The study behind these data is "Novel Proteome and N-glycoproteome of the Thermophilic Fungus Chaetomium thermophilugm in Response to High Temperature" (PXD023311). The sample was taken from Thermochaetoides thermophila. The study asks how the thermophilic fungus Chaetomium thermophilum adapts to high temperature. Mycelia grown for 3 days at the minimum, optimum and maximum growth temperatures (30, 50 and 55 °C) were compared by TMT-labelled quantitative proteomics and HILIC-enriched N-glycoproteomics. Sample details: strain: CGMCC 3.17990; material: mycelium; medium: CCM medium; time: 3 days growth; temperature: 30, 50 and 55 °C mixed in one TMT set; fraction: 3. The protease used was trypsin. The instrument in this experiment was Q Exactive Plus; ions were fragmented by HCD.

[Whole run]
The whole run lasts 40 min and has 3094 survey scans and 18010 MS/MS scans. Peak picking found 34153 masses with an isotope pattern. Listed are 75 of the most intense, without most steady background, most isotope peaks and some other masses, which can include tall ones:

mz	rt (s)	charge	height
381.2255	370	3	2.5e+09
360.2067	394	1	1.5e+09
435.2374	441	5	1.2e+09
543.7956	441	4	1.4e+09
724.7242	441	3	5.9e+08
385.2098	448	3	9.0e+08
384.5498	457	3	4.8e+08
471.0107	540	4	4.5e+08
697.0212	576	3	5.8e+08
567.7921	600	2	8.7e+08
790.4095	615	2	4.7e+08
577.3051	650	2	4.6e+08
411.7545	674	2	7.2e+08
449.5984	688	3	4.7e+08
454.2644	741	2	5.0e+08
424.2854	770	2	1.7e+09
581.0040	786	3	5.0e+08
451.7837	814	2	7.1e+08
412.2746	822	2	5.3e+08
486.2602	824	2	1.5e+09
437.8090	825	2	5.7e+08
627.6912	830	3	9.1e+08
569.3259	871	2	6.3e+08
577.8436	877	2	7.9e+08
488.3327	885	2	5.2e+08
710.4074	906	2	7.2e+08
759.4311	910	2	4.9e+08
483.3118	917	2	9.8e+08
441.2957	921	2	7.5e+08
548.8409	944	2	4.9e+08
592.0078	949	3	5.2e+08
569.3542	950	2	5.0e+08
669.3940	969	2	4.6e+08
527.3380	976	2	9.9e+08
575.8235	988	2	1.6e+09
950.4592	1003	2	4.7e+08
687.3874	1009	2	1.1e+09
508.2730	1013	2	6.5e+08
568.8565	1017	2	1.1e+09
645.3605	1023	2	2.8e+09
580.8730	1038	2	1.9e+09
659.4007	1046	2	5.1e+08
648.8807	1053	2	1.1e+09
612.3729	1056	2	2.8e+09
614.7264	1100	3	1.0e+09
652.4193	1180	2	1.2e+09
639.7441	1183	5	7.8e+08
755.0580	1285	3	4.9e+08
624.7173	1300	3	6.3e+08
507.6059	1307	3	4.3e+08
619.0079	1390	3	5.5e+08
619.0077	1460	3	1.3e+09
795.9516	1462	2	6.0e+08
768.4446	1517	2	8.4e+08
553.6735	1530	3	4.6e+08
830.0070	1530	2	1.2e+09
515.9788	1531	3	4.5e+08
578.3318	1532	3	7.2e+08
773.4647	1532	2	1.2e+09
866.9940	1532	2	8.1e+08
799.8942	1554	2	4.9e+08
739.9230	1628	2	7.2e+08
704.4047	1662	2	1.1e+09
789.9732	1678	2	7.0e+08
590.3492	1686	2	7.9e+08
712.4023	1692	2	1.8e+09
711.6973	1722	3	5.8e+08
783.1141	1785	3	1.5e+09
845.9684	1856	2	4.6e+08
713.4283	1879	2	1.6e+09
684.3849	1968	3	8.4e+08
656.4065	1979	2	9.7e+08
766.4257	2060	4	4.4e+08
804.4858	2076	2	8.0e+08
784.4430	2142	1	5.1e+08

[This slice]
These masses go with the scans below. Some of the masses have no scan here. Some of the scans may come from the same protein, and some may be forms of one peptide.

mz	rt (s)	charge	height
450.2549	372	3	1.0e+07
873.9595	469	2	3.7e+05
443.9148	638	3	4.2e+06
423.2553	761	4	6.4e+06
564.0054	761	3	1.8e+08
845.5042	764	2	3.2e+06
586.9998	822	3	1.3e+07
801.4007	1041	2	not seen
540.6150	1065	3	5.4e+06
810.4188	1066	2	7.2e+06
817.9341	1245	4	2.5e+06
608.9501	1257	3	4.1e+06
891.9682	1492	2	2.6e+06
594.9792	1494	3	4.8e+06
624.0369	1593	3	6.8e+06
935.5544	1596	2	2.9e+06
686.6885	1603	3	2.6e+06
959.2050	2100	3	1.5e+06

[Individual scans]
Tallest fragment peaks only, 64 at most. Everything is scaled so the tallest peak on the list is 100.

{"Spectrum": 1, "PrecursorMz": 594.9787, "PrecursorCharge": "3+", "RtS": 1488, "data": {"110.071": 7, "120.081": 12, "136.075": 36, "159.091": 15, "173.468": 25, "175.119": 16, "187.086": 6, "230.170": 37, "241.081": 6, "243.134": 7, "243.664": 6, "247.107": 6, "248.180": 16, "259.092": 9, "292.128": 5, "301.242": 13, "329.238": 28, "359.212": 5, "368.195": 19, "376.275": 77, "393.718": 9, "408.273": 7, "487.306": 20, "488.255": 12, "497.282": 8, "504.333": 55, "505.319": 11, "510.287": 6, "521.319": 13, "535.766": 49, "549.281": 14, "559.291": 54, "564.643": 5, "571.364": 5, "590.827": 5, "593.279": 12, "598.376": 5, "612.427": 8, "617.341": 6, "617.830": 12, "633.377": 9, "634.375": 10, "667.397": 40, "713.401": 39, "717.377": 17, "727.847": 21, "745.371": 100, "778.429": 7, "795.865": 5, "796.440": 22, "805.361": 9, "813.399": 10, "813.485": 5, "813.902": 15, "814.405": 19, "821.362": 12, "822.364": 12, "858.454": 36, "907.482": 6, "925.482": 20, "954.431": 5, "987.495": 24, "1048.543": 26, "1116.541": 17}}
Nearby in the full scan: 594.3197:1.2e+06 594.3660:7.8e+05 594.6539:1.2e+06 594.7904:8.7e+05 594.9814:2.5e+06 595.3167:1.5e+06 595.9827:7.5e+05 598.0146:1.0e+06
Interpretation: (+229.16)-EEAWIEEYQK(+229.16) (0.99)
Peak labels: y1 (376.275), y2 (504.333), y3 (667.397), y4 (796.440), y5 (925.482), b1 (359.212), b2 (488.255), b3 (559.291), b4 (745.371), b5 (858.454), b6 (987.495), b7 (1116.541), y2-NH3 (487.306), y4-H2O (778.429), a4 (717.377), internal EE-H2O (241.081), internal IE (243.134), internal EE (259.092), internal YQ (292.128), imm Y (136.075), imm W (159.091), whole tag (230.170)

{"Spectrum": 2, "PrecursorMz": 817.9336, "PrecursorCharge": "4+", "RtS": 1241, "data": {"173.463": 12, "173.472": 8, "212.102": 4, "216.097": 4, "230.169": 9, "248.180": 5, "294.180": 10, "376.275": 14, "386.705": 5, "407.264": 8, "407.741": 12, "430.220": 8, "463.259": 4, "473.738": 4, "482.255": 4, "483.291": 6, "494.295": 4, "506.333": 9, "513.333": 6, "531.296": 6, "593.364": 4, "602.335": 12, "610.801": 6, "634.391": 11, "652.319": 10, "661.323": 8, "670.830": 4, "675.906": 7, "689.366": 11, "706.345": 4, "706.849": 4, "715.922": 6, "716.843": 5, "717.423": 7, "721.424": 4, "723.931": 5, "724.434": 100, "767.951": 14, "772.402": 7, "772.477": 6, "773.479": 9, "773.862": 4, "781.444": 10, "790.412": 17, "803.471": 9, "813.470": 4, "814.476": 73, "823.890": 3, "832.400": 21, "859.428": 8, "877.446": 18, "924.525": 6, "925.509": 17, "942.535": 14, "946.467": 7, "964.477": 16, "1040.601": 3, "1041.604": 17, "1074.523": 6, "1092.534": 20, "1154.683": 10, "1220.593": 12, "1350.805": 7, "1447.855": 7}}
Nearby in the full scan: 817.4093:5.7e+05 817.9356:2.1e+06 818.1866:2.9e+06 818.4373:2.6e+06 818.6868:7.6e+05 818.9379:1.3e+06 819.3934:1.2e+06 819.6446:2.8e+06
Interpretation: (+229.16)-ATEASTSSQQTENVASPPVLVQPGFHK(+229.16) (0.99)
Peak labels: y1 (376.275), y2 (513.333), y4 (717.423), y5 (814.476), y5++ (407.741), y6 (942.535), y7 (1041.604), y8 (1154.683), y10 (1350.805), y10++ (675.906), y11 (1447.855), y11++ (724.434), y11+++ (483.291), y12++ (767.951), y13++ (803.471), b3 (531.296), b4 (602.335), b5 (689.366), b6 (790.412), b7 (877.446), b8 (964.477), b9 (1092.534), b10 (1220.593), y6-NH3 (925.509), y6-NH3++ (463.259), y11-NH3++ (715.922), b6-H2O (772.402), b7-H2O (859.428), b8-H2O (946.467), b9-H2O (1074.523), internal SQ (216.097), internal PPV (294.180), internal PPVL (407.264), internal PPVLV (506.333), internal PPVLVQ (634.391), whole tag (230.169)

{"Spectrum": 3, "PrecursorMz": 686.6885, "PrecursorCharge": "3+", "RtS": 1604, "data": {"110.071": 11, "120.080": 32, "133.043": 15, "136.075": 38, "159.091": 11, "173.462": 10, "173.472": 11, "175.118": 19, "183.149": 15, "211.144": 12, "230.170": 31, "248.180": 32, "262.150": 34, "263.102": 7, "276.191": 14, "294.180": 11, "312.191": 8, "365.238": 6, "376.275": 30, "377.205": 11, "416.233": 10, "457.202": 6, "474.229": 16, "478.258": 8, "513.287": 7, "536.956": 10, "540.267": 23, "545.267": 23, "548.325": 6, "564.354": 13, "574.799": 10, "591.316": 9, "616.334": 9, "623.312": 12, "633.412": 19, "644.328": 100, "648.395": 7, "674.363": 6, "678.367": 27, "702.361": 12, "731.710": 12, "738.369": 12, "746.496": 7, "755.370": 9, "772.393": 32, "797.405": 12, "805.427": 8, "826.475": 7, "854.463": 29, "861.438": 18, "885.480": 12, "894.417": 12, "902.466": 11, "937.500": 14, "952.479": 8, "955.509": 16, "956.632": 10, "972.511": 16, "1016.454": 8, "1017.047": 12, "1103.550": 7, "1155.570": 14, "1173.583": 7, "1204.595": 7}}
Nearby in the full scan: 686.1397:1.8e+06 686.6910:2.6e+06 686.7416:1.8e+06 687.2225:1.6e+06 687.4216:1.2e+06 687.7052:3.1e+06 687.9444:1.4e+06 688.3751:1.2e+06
Interpretation: (+229.16)-GEPMPLTMSIQVAPDSR (0.99)
Peak labels: y1 (175.118), y2 (262.150), y4 (474.229), y5 (545.267), y7 (772.393), y8 (885.480), y9 (972.511), y10 (1103.550), y11 (1204.595), b2 (416.233), b3 (513.287), b4 (644.328), b6 (854.463), b7 (955.509), b9 (1173.583), y4-NH3 (457.202), y7-NH3 (755.370), b7-H2O (937.500), b9-H2O (1155.570), a4 (616.334), internal PLT-H2O (294.180), internal PLT (312.191), whole tag (230.170)

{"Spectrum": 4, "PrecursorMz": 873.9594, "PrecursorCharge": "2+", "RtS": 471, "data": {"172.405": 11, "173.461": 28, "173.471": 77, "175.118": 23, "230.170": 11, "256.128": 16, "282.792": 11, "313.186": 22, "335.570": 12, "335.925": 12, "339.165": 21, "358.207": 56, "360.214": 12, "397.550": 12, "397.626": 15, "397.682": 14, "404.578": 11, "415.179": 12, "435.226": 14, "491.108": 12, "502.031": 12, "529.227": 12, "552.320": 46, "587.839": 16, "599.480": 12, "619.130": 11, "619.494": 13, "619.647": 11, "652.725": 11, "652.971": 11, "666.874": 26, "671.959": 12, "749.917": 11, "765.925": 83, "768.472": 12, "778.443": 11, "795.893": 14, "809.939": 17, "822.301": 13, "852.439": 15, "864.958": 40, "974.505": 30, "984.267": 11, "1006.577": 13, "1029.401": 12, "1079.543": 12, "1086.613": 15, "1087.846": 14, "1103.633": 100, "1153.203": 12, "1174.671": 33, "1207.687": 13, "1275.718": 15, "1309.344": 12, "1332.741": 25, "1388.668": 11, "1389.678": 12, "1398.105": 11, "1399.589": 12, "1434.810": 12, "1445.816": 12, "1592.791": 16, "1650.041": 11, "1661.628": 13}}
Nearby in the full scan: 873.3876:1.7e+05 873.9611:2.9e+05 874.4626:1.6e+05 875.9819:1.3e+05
Interpretation: (+42.01)-SSPTGTAPSQSATK(+229.16)R (0.99)
Peak labels: y1 (175.118), y7 (1006.577), y8 (1103.633), y8++ (552.320), y9 (1174.671), y9++ (587.839), y10 (1275.718), y11 (1332.741), y11++ (666.874), y13++ (765.925), b4 (415.179), y8-NH3 (1086.613), p-H2O++ (864.958), internal PTG (256.128), whole tag (230.170)

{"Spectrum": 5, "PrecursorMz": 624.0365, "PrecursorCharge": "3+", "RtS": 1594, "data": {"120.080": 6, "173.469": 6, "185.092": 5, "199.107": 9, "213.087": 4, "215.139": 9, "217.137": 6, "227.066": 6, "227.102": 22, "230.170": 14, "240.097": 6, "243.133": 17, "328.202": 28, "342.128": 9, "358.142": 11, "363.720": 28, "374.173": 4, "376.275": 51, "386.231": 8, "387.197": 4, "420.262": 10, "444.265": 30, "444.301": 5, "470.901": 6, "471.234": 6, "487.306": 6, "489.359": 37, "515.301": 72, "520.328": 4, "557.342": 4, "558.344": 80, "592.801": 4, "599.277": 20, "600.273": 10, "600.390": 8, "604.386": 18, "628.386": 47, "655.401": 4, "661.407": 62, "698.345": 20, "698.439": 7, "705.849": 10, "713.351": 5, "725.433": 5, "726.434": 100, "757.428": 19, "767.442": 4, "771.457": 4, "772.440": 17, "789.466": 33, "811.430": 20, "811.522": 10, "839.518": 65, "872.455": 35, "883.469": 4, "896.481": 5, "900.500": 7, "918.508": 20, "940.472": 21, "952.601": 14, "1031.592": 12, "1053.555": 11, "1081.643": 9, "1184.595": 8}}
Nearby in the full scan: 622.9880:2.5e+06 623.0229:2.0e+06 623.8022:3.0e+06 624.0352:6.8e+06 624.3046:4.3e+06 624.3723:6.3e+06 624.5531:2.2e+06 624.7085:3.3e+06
Interpretation: (+229.16)-TLNPAILEQGDIK(+229.16) (0.99)
Peak labels: y1 (376.275), y2 (489.359), y3 (604.386), y4 (661.407), y5 (789.466), y6 (918.508), y7 (1031.592), b2 (444.301), b3 (558.344), b4 (655.401), b5 (726.434), b6 (839.518), b7 (952.601), b8 (1081.643), y5-H2O (771.457), y5-NH3 (772.440), y5-H2O++ (386.231), y6-H2O (900.500), a5 (698.439), a6 (811.522), internal LE-CO (215.139), internal LE (243.133), whole tag (230.170)

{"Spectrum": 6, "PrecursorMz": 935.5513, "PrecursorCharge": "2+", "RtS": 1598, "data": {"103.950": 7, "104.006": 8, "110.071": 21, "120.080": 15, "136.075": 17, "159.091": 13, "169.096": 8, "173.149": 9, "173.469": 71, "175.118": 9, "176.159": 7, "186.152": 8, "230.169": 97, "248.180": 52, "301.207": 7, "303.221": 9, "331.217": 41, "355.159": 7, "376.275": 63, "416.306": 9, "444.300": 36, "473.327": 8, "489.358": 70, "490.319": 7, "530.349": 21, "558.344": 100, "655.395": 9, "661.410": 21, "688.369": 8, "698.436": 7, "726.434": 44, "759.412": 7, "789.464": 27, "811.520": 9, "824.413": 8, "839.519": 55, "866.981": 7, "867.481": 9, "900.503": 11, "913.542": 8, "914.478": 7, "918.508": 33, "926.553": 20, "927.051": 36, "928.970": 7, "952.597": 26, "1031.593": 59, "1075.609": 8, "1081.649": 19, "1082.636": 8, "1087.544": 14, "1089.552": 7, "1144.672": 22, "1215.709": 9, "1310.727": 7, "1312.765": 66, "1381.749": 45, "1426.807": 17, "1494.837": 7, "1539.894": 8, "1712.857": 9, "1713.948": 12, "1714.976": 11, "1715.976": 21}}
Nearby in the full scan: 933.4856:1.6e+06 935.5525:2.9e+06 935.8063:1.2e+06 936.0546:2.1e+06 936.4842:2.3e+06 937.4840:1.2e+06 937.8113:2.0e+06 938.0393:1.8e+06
The same neutral mass as scan 5, at another charge and at about the same time. The peaks in common include that scan's b7, b8, y1, y2, y4, y5, y6 and y7.
Interpretation: (+229.16)-TLNPAILEQGDIK(+229.16) (0.99)
Peak labels: y1 (376.275), y2 (489.358), y4 (661.410), y5 (789.464), y6 (918.508), y7 (1031.593), y8 (1144.672), y9 (1215.709), y10 (1312.765), y11 (1426.807), y12 (1539.894), b1 (331.217), b2 (444.300), b3 (558.344), b4 (655.395), b5 (726.434), b6 (839.519), b7 (952.597), b8 (1081.649), b11 (1381.749), b12 (1494.837), y6-H2O (900.503), a1 (303.221), a2 (416.306), a3 (530.349), a5 (698.436), a6 (811.520), p-H2O++ (926.553), p-NH3++ (927.051), internal PA (169.096), whole tag (230.169)

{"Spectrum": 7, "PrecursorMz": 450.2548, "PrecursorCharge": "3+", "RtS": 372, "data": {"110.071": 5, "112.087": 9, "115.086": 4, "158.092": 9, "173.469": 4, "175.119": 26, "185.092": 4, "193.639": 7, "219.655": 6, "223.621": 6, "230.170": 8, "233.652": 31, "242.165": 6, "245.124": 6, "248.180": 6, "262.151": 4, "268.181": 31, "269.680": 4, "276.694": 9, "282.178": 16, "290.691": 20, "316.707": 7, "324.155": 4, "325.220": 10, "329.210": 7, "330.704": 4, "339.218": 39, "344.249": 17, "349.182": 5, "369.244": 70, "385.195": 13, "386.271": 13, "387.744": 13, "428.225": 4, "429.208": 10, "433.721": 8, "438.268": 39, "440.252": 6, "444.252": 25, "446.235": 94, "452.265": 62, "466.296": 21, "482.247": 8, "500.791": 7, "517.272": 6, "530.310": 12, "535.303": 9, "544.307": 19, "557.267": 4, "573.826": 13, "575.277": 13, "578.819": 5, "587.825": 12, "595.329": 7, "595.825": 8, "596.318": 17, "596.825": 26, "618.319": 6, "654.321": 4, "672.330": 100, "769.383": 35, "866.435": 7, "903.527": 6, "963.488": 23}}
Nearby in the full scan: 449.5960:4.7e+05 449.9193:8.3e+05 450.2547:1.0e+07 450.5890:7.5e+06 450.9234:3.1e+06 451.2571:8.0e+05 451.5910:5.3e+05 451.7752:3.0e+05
Interpretation: (+229.16)-RPPPPEPSSR (0.99)
Peak labels: y1 (175.119), y2 (262.151), y3 (349.182), y4 (446.235), y4++ (223.621), y5 (575.277), y6 (672.330), y7 (769.383), y7++ (385.195), y8 (866.435), y8++ (433.721), y9 (963.488), y9++ (482.247), b1 (386.271), b1++ (193.639), b2++ (242.165), b3++ (290.691), b4++ (339.218), b5++ (387.744), b6 (903.527), b6++ (452.265), b7++ (500.791), b8++ (544.307), b9++ (587.825), y1-NH3 (158.092), y2-NH3 (245.124), y4-H2O (428.225), y4-NH3 (429.208), y5-H2O (557.267), y6-H2O (654.321), b2-NH3 (466.296), b2-NH3++ (233.652), b3-NH3++ (282.178), b4-NH3++ (330.704), b8-H2O++ (535.303), b9-H2O++ (578.819), p-H2O+++ (444.252), internal PS (185.092), internal PPE (324.155), imm R-NH3 (112.087), whole tag (230.170)

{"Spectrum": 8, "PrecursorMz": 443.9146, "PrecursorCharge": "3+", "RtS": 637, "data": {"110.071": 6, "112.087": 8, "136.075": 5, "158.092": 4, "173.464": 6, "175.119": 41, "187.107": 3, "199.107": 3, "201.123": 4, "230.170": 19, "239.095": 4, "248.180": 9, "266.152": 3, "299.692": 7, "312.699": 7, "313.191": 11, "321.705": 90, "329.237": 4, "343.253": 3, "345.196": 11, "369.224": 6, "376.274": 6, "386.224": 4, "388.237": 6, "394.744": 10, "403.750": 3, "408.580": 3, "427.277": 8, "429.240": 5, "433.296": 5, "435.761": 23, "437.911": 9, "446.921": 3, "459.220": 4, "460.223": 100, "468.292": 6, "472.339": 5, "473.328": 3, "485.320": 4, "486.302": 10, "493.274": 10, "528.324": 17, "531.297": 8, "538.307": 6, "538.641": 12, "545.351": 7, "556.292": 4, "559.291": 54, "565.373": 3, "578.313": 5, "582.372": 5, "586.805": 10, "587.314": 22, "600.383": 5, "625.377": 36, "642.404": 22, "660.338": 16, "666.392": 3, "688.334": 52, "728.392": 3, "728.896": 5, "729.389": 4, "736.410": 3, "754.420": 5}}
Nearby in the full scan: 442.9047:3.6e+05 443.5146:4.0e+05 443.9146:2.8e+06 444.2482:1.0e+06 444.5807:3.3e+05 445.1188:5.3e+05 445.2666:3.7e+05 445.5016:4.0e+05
Interpretation: (+229.16)-DDVEPTLRR (0.99)
Peak labels: y1 (175.119), y4 (545.351), y5 (642.404), y5++ (321.705), y6++ (386.224), y7++ (435.761), y8++ (493.274), b1 (345.196), b2 (460.223), b3 (559.291), b4 (688.334), b8++ (578.313), y1-NH3 (158.092), y3-NH3 (427.277), y4-NH3 (528.324), y5-NH3 (625.377), y5-H2O++ (312.699), y5-NH3++ (313.191), y6-NH3 (754.420), a3 (531.297), a4 (660.338), p-H2O+++ (437.911), internal PT (199.107), internal PTLR (468.292), imm R-NH3 (112.087), whole tag (230.170)

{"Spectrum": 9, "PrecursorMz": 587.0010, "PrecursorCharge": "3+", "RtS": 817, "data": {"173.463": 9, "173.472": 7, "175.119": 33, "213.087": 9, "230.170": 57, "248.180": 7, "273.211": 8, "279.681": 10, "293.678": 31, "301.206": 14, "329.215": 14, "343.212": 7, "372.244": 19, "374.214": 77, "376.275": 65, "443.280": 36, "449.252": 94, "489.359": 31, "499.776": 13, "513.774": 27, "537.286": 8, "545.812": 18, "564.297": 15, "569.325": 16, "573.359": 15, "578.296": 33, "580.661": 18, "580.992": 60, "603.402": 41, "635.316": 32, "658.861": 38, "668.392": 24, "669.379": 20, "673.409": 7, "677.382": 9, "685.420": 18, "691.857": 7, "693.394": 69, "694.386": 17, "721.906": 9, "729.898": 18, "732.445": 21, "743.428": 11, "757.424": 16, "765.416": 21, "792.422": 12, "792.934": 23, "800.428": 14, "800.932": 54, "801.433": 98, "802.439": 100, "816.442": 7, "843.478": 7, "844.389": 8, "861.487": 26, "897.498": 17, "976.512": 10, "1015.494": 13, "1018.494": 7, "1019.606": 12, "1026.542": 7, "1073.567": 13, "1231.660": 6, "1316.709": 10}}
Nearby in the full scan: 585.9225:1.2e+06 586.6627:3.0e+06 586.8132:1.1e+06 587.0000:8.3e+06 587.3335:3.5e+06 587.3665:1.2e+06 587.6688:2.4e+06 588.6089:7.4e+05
Interpretation: (+229.16)-AAAPEFK(+229.16)PDGAAR (0.95)
Peak labels: y1 (175.119), y4 (374.214), y8++ (545.812), y10 (1316.709), y10++ (658.861), y12++ (729.898), b1 (301.206), b2 (372.244), b3 (443.280), b5 (669.379), b6 (816.442), b9++ (693.394), b10++ (721.906), b11++ (757.424), b12++ (792.934), a1 (273.211), p-H2O+++ (580.992), whole tag (230.170)
Probable co-eluting peptide: (+229.16)-RAEVPDEENLK(+229.16) (3+), giving y1 (376.275), y2 (489.359), y3 (603.402), b4 (685.420), y4 (732.445), y5 (861.487), b6 (897.498), y6 (976.512), b7 (1026.542), y7 (1073.567)

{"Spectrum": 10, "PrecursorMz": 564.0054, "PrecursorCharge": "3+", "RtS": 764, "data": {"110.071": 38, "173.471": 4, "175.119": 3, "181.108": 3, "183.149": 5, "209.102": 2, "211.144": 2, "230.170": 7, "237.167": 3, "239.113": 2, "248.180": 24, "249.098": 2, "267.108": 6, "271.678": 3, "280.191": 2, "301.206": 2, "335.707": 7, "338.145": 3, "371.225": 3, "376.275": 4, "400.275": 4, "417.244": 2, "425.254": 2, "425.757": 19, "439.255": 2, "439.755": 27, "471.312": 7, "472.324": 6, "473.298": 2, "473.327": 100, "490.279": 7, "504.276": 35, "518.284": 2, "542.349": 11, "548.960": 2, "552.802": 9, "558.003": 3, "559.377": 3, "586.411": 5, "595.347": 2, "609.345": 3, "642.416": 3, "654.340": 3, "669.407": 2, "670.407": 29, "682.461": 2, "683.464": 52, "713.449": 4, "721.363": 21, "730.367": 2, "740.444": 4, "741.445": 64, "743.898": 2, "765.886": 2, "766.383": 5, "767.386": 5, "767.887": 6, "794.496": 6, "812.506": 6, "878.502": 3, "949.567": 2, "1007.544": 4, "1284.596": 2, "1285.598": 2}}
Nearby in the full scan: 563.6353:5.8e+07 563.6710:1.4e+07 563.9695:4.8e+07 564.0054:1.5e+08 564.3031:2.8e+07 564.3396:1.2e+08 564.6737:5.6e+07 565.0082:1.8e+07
Interpretation: (+229.16)-AVAAQAHEPIPK(+229.16) (0.99)
Peak labels: y1 (376.275), y2 (473.327), y2++ (237.167), y3 (586.411), y4 (683.464), y5 (812.506), y6 (949.567), b1 (301.206), b2 (400.275), b3 (471.312), b4 (542.349), b5 (670.407), b6 (741.445), b7 (878.502), b7++ (439.755), b8 (1007.544), b8++ (504.276), b9++ (552.802), b10++ (609.345), y5-H2O (794.496), a5 (642.416), a6 (713.449), p-H2O+++ (558.003), internal AH-CO (181.108), internal PI-CO (183.149), internal AH (209.102), internal PI (211.144), internal HE-CO (239.113), internal HE-H2O (249.098), internal HE (267.108), internal AHE (338.145), imm H (110.071), whole tag (230.170)

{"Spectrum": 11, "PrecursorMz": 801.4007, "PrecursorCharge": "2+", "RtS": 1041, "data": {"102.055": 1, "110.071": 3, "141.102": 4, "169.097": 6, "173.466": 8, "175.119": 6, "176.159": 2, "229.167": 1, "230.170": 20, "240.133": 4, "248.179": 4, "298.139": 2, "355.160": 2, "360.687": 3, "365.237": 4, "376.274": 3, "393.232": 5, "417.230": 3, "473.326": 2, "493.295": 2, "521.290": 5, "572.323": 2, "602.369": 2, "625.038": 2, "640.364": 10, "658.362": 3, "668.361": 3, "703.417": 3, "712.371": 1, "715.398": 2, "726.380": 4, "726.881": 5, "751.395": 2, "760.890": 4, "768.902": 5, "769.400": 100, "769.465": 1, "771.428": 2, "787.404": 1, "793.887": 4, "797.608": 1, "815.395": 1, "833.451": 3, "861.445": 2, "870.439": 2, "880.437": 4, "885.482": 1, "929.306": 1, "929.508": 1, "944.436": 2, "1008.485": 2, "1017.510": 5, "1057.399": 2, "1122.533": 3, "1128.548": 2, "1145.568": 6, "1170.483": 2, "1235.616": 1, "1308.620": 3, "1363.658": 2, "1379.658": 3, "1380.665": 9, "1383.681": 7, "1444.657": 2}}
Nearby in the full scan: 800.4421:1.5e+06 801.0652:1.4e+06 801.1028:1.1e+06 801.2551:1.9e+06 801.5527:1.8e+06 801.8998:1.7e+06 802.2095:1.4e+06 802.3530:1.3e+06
Interpretation: (+229.16)-YQFM(+15.99)EQNLQR (0.99)
Peak labels: y1 (175.119), y5 (658.362), y6 (787.404), b1 (393.232), b2 (521.290), b3 (668.361), b4 (815.395), b5 (944.436), y6-H2O (769.400), y7-CH4SO (870.439), y8-CH4SO (1017.510), y9-CH4SO (1145.568), b4-CH4SO (751.395), b5-CH4SO (880.437), b7-CH4SO (1122.533), b8-CH4SO (1235.616), a1 (365.237), a2 (493.295), a3 (640.364), imm E (102.055), whole tag (230.170)

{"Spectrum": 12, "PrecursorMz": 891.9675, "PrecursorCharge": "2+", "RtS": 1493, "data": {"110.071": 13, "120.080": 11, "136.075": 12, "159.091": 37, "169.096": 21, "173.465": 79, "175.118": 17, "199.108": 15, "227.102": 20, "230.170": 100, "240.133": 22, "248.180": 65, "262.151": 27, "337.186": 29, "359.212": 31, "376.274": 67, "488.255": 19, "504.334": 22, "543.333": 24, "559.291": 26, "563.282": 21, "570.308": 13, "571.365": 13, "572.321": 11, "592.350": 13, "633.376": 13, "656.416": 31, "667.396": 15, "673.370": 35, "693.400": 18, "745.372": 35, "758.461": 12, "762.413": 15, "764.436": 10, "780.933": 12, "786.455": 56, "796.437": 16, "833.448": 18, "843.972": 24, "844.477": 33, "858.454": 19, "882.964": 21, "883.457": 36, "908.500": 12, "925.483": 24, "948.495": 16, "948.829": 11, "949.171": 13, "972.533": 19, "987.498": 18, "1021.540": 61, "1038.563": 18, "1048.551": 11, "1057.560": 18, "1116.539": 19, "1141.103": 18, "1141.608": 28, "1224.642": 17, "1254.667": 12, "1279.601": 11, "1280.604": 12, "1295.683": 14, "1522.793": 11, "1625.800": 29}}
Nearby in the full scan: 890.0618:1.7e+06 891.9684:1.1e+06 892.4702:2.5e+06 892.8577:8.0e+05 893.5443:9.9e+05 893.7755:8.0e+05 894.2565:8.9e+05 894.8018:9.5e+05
The same neutral mass as scan 1, at another charge and at about the same time. Recurring here: that scan's b5, b6, b7, y1, y2, y3, y4 and y5.
Interpretation: (+229.16)-EEAWIEEYQK(+229.16) (0.99)
Peak labels: y1 (376.274), y2 (504.334), y3 (667.396), y4 (796.437), y5 (925.483), y6 (1038.563), y7 (1224.642), y8 (1295.683), b1 (359.212), b2 (488.255), b3 (559.291), b4 (745.372), b5 (858.454), b6 (987.498), b7 (1116.539), b8 (1279.601), y6-NH3 (1021.540), p-H2O++ (882.964), p-NH3++ (883.457), imm Y (136.075), imm W (159.091), whole tag (230.170), b8 isotope (1280.604)

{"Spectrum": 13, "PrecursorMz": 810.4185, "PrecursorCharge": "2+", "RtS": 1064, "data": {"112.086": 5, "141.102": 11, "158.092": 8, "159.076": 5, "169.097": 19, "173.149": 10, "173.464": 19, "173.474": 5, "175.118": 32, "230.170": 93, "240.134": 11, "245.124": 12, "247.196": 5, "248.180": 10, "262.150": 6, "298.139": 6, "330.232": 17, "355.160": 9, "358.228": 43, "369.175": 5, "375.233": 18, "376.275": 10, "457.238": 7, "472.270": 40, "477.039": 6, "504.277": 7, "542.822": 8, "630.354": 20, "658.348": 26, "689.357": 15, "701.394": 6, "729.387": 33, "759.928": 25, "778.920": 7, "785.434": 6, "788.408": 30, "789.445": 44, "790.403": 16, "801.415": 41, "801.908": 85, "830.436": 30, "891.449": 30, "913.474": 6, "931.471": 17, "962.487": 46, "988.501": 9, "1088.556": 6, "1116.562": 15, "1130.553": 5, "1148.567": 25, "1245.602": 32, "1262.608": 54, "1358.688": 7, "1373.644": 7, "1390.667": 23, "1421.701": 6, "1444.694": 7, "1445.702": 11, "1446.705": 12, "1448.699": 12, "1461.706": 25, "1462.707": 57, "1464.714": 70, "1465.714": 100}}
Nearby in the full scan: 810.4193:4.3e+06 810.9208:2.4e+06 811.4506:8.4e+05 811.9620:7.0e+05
Interpretation: (+229.16)-QNWATTGQELSR (0.99)
Peak labels: y1 (175.118), y2 (262.150), y3 (375.233), y4 (504.277), y6 (689.357), y7 (790.403), y8 (891.449), y9 (962.487), y10 (1148.567), y11 (1262.608), b1 (358.228), b2 (472.270), b3 (658.348), b4 (729.387), b5 (830.436), b7 (988.501), b8 (1116.562), b9 (1245.602), b10 (1358.688), y1-NH3 (158.092), y2-NH3 (245.124), y10-H2O (1130.553), b6-H2O (913.474), a1 (330.232), a3 (630.354), a4 (701.394), p-H2O++ (801.415), p-NH3++ (801.908), internal TG (159.076), imm R-NH3 (112.086), whole tag (230.170)

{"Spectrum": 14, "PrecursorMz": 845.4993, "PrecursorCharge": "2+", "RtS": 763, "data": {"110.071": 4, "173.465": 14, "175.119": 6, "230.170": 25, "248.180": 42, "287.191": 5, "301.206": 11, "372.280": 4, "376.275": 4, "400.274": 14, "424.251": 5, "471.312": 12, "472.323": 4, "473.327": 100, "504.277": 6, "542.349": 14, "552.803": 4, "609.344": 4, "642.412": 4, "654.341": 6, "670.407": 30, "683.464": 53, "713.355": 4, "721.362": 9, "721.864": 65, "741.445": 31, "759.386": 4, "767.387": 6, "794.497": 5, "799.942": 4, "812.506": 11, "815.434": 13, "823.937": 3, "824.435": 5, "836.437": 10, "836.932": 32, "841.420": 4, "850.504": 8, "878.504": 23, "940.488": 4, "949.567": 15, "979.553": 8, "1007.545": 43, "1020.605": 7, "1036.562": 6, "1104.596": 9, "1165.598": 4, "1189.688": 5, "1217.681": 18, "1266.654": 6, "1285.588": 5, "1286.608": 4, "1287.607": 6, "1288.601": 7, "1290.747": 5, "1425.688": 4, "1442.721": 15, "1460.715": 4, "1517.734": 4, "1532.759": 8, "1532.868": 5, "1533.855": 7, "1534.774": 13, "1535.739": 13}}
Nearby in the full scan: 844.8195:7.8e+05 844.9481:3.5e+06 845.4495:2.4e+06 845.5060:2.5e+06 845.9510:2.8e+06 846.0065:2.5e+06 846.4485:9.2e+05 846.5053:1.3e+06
The same neutral mass as scan 10, in a different charge state and at about the same time. Shared peaks include scan 10's b8++, b9++, b10++, y1, y2, y4, y5 and y6.
Interpretation: (+229.16)-AVAAQAHEPIPK(+229.16) (0.90)
Peak labels: y1 (376.275), y2 (473.327), y4 (683.464), y5 (812.506), y6 (949.567), y7 (1020.605), b1 (301.206), b2 (400.274), b3 (471.312), b4 (542.349), b5 (670.407), b6 (741.445), b7 (878.504), b8 (1007.545), b8++ (504.277), b9 (1104.596), b9++ (552.803), b10 (1217.681), b10++ (609.344), y5-H2O (794.497), a2 (372.280), a5 (642.412), a7 (850.504), a8 (979.553), a10 (1189.688), imm H (110.071), whole tag (230.170)

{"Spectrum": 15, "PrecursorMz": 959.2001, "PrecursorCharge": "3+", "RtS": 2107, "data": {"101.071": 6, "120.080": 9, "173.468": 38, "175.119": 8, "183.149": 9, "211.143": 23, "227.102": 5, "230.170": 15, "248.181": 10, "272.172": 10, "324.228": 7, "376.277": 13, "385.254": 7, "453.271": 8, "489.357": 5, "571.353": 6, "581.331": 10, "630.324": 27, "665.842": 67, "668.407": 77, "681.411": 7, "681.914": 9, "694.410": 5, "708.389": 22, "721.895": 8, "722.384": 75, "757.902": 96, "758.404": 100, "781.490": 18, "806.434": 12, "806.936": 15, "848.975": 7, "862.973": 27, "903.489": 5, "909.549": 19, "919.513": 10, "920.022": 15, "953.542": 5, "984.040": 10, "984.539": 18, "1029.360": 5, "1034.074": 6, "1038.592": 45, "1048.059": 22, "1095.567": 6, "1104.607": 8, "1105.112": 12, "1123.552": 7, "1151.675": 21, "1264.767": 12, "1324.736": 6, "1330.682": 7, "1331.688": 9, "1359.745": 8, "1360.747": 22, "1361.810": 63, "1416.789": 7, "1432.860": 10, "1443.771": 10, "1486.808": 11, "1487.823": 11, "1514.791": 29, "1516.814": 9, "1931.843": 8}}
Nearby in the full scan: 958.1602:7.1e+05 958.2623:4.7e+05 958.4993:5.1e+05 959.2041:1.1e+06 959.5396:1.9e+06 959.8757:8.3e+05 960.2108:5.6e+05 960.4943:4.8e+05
Interpretation: (+229.16)-SSGRPESLSEALAPLIEQIPSVLPR (0.90)
Peak labels: y1 (175.119), y2 (272.172), y3 (385.254), y5 (571.353), y6 (668.407), y7 (781.490), y8 (909.549), y9 (1038.592), y10 (1151.675), y11 (1264.767), y12 (1361.810), y12++ (681.411), y13 (1432.860), b10++ (630.324), b11 (1330.682), b11++ (665.842), b12 (1443.771), b12++ (722.384), b13 (1514.791), b13++ (757.902), b14++ (806.434), b15++ (862.973), b16++ (919.513), b17++ (984.040), b18++ (1048.059), b19++ (1104.607), a13 (1486.808), p-NH3+++ (953.542), internal PL-CO (183.149), internal PL (211.143), internal PE (227.102), internal PLI (324.228), internal PLIE (453.271), internal PLIEQ (581.331), internal PLIEQI (694.410), imm Q (101.071), whole tag (230.170), y12++ isotope (681.914), b13++ isotope (758.404), b14++ isotope (806.936), b16++ isotope (920.022), b17++ isotope (984.539), b19++ isotope (1105.112), b11 isotope (1331.688), a13 isotope (1487.823)

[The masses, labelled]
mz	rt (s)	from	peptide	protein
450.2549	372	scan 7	(+229.16)-RPPPPEPSSR	THO complex subunit 2 (G0S891)
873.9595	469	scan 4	(+42.01)-SSPTGTAPSQSATK(+229.16)R	choline-phosphate cytidylyltransferase (G0S9I0)
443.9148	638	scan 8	(+229.16)-DDVEPTLRR	Prefoldin subunit 3 (G0S287)
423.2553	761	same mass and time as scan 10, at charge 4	(+229.16)-AVAAQAHEPIPK(+229.16)	G protein beta subunit-like protein (G0S6L1)
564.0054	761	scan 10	(+229.16)-AVAAQAHEPIPK(+229.16)	G protein beta subunit-like protein (G0S6L1)
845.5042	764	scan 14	(+229.16)-AVAAQAHEPIPK(+229.16)	G protein beta subunit-like protein (G0S6L1)
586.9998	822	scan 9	(+229.16)-AAAPEFK(+229.16)PDGAAR	THO complex subunit 2 (G0S891)
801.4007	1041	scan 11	(+229.16)-YQFM(+15.99)EQNLQR	Prefoldin subunit 3 (G0S287)
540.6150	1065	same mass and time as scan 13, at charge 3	(+229.16)-QNWATTGQELSR	choline-phosphate cytidylyltransferase (G0S9I0)
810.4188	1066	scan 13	(+229.16)-QNWATTGQELSR	choline-phosphate cytidylyltransferase (G0S9I0)
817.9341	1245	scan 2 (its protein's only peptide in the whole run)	(+229.16)-ATEASTSSQQTENVASPPVLVQPGFHK(+229.16)	Putative ribosomal protein (G0SHG0) (rests on one peptide)
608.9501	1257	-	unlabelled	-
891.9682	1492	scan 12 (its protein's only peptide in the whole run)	(+229.16)-EEAWIEEYQK(+229.16)	E3 ubiquitin protein ligase (G0S619) (rests on one peptide)
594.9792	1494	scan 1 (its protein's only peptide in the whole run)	(+229.16)-EEAWIEEYQK(+229.16)	E3 ubiquitin protein ligase (G0S619) (rests on one peptide)
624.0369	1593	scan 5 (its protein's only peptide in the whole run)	(+229.16)-TLNPAILEQGDIK(+229.16)	Signal recognition particle subunit SRP68 (G0S5V2) (rests on one peptide)
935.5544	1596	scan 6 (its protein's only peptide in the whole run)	(+229.16)-TLNPAILEQGDIK(+229.16)	Signal recognition particle subunit SRP68 (G0S5V2) (rests on one peptide)
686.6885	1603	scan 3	(+229.16)-GEPMPLTMSIQVAPDSR	THO complex subunit 2 (G0S891)
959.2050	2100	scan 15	(+229.16)-SSGRPESLSEALAPLIEQIPSVLPR	THO complex subunit 2 (G0S891)

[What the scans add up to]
- Scans 3, 7, 9 and 15: 4 peptides of THO complex subunit 2 (CTHT_0037990, G0S891, Chaetomium thermophilum). These scans cover residues 1183-1207, 1598-1610, 1782-1791 and 2313-2329 of its 2651 residues.
- Scans 4 and 13: 2 peptides of choline-phosphate cytidylyltransferase (CTHT_0045960, G0S9I0, Chaetomium thermophilum). These scans cover residues 2-16 and 324-335 of its 460 residues.
- Scans 8 and 11: 2 peptides of Prefoldin subunit 3 (CTHT_0016360, G0S287, Chaetomium thermophilum). These scans cover residues 38-46 and 54-63 of its 196 residues.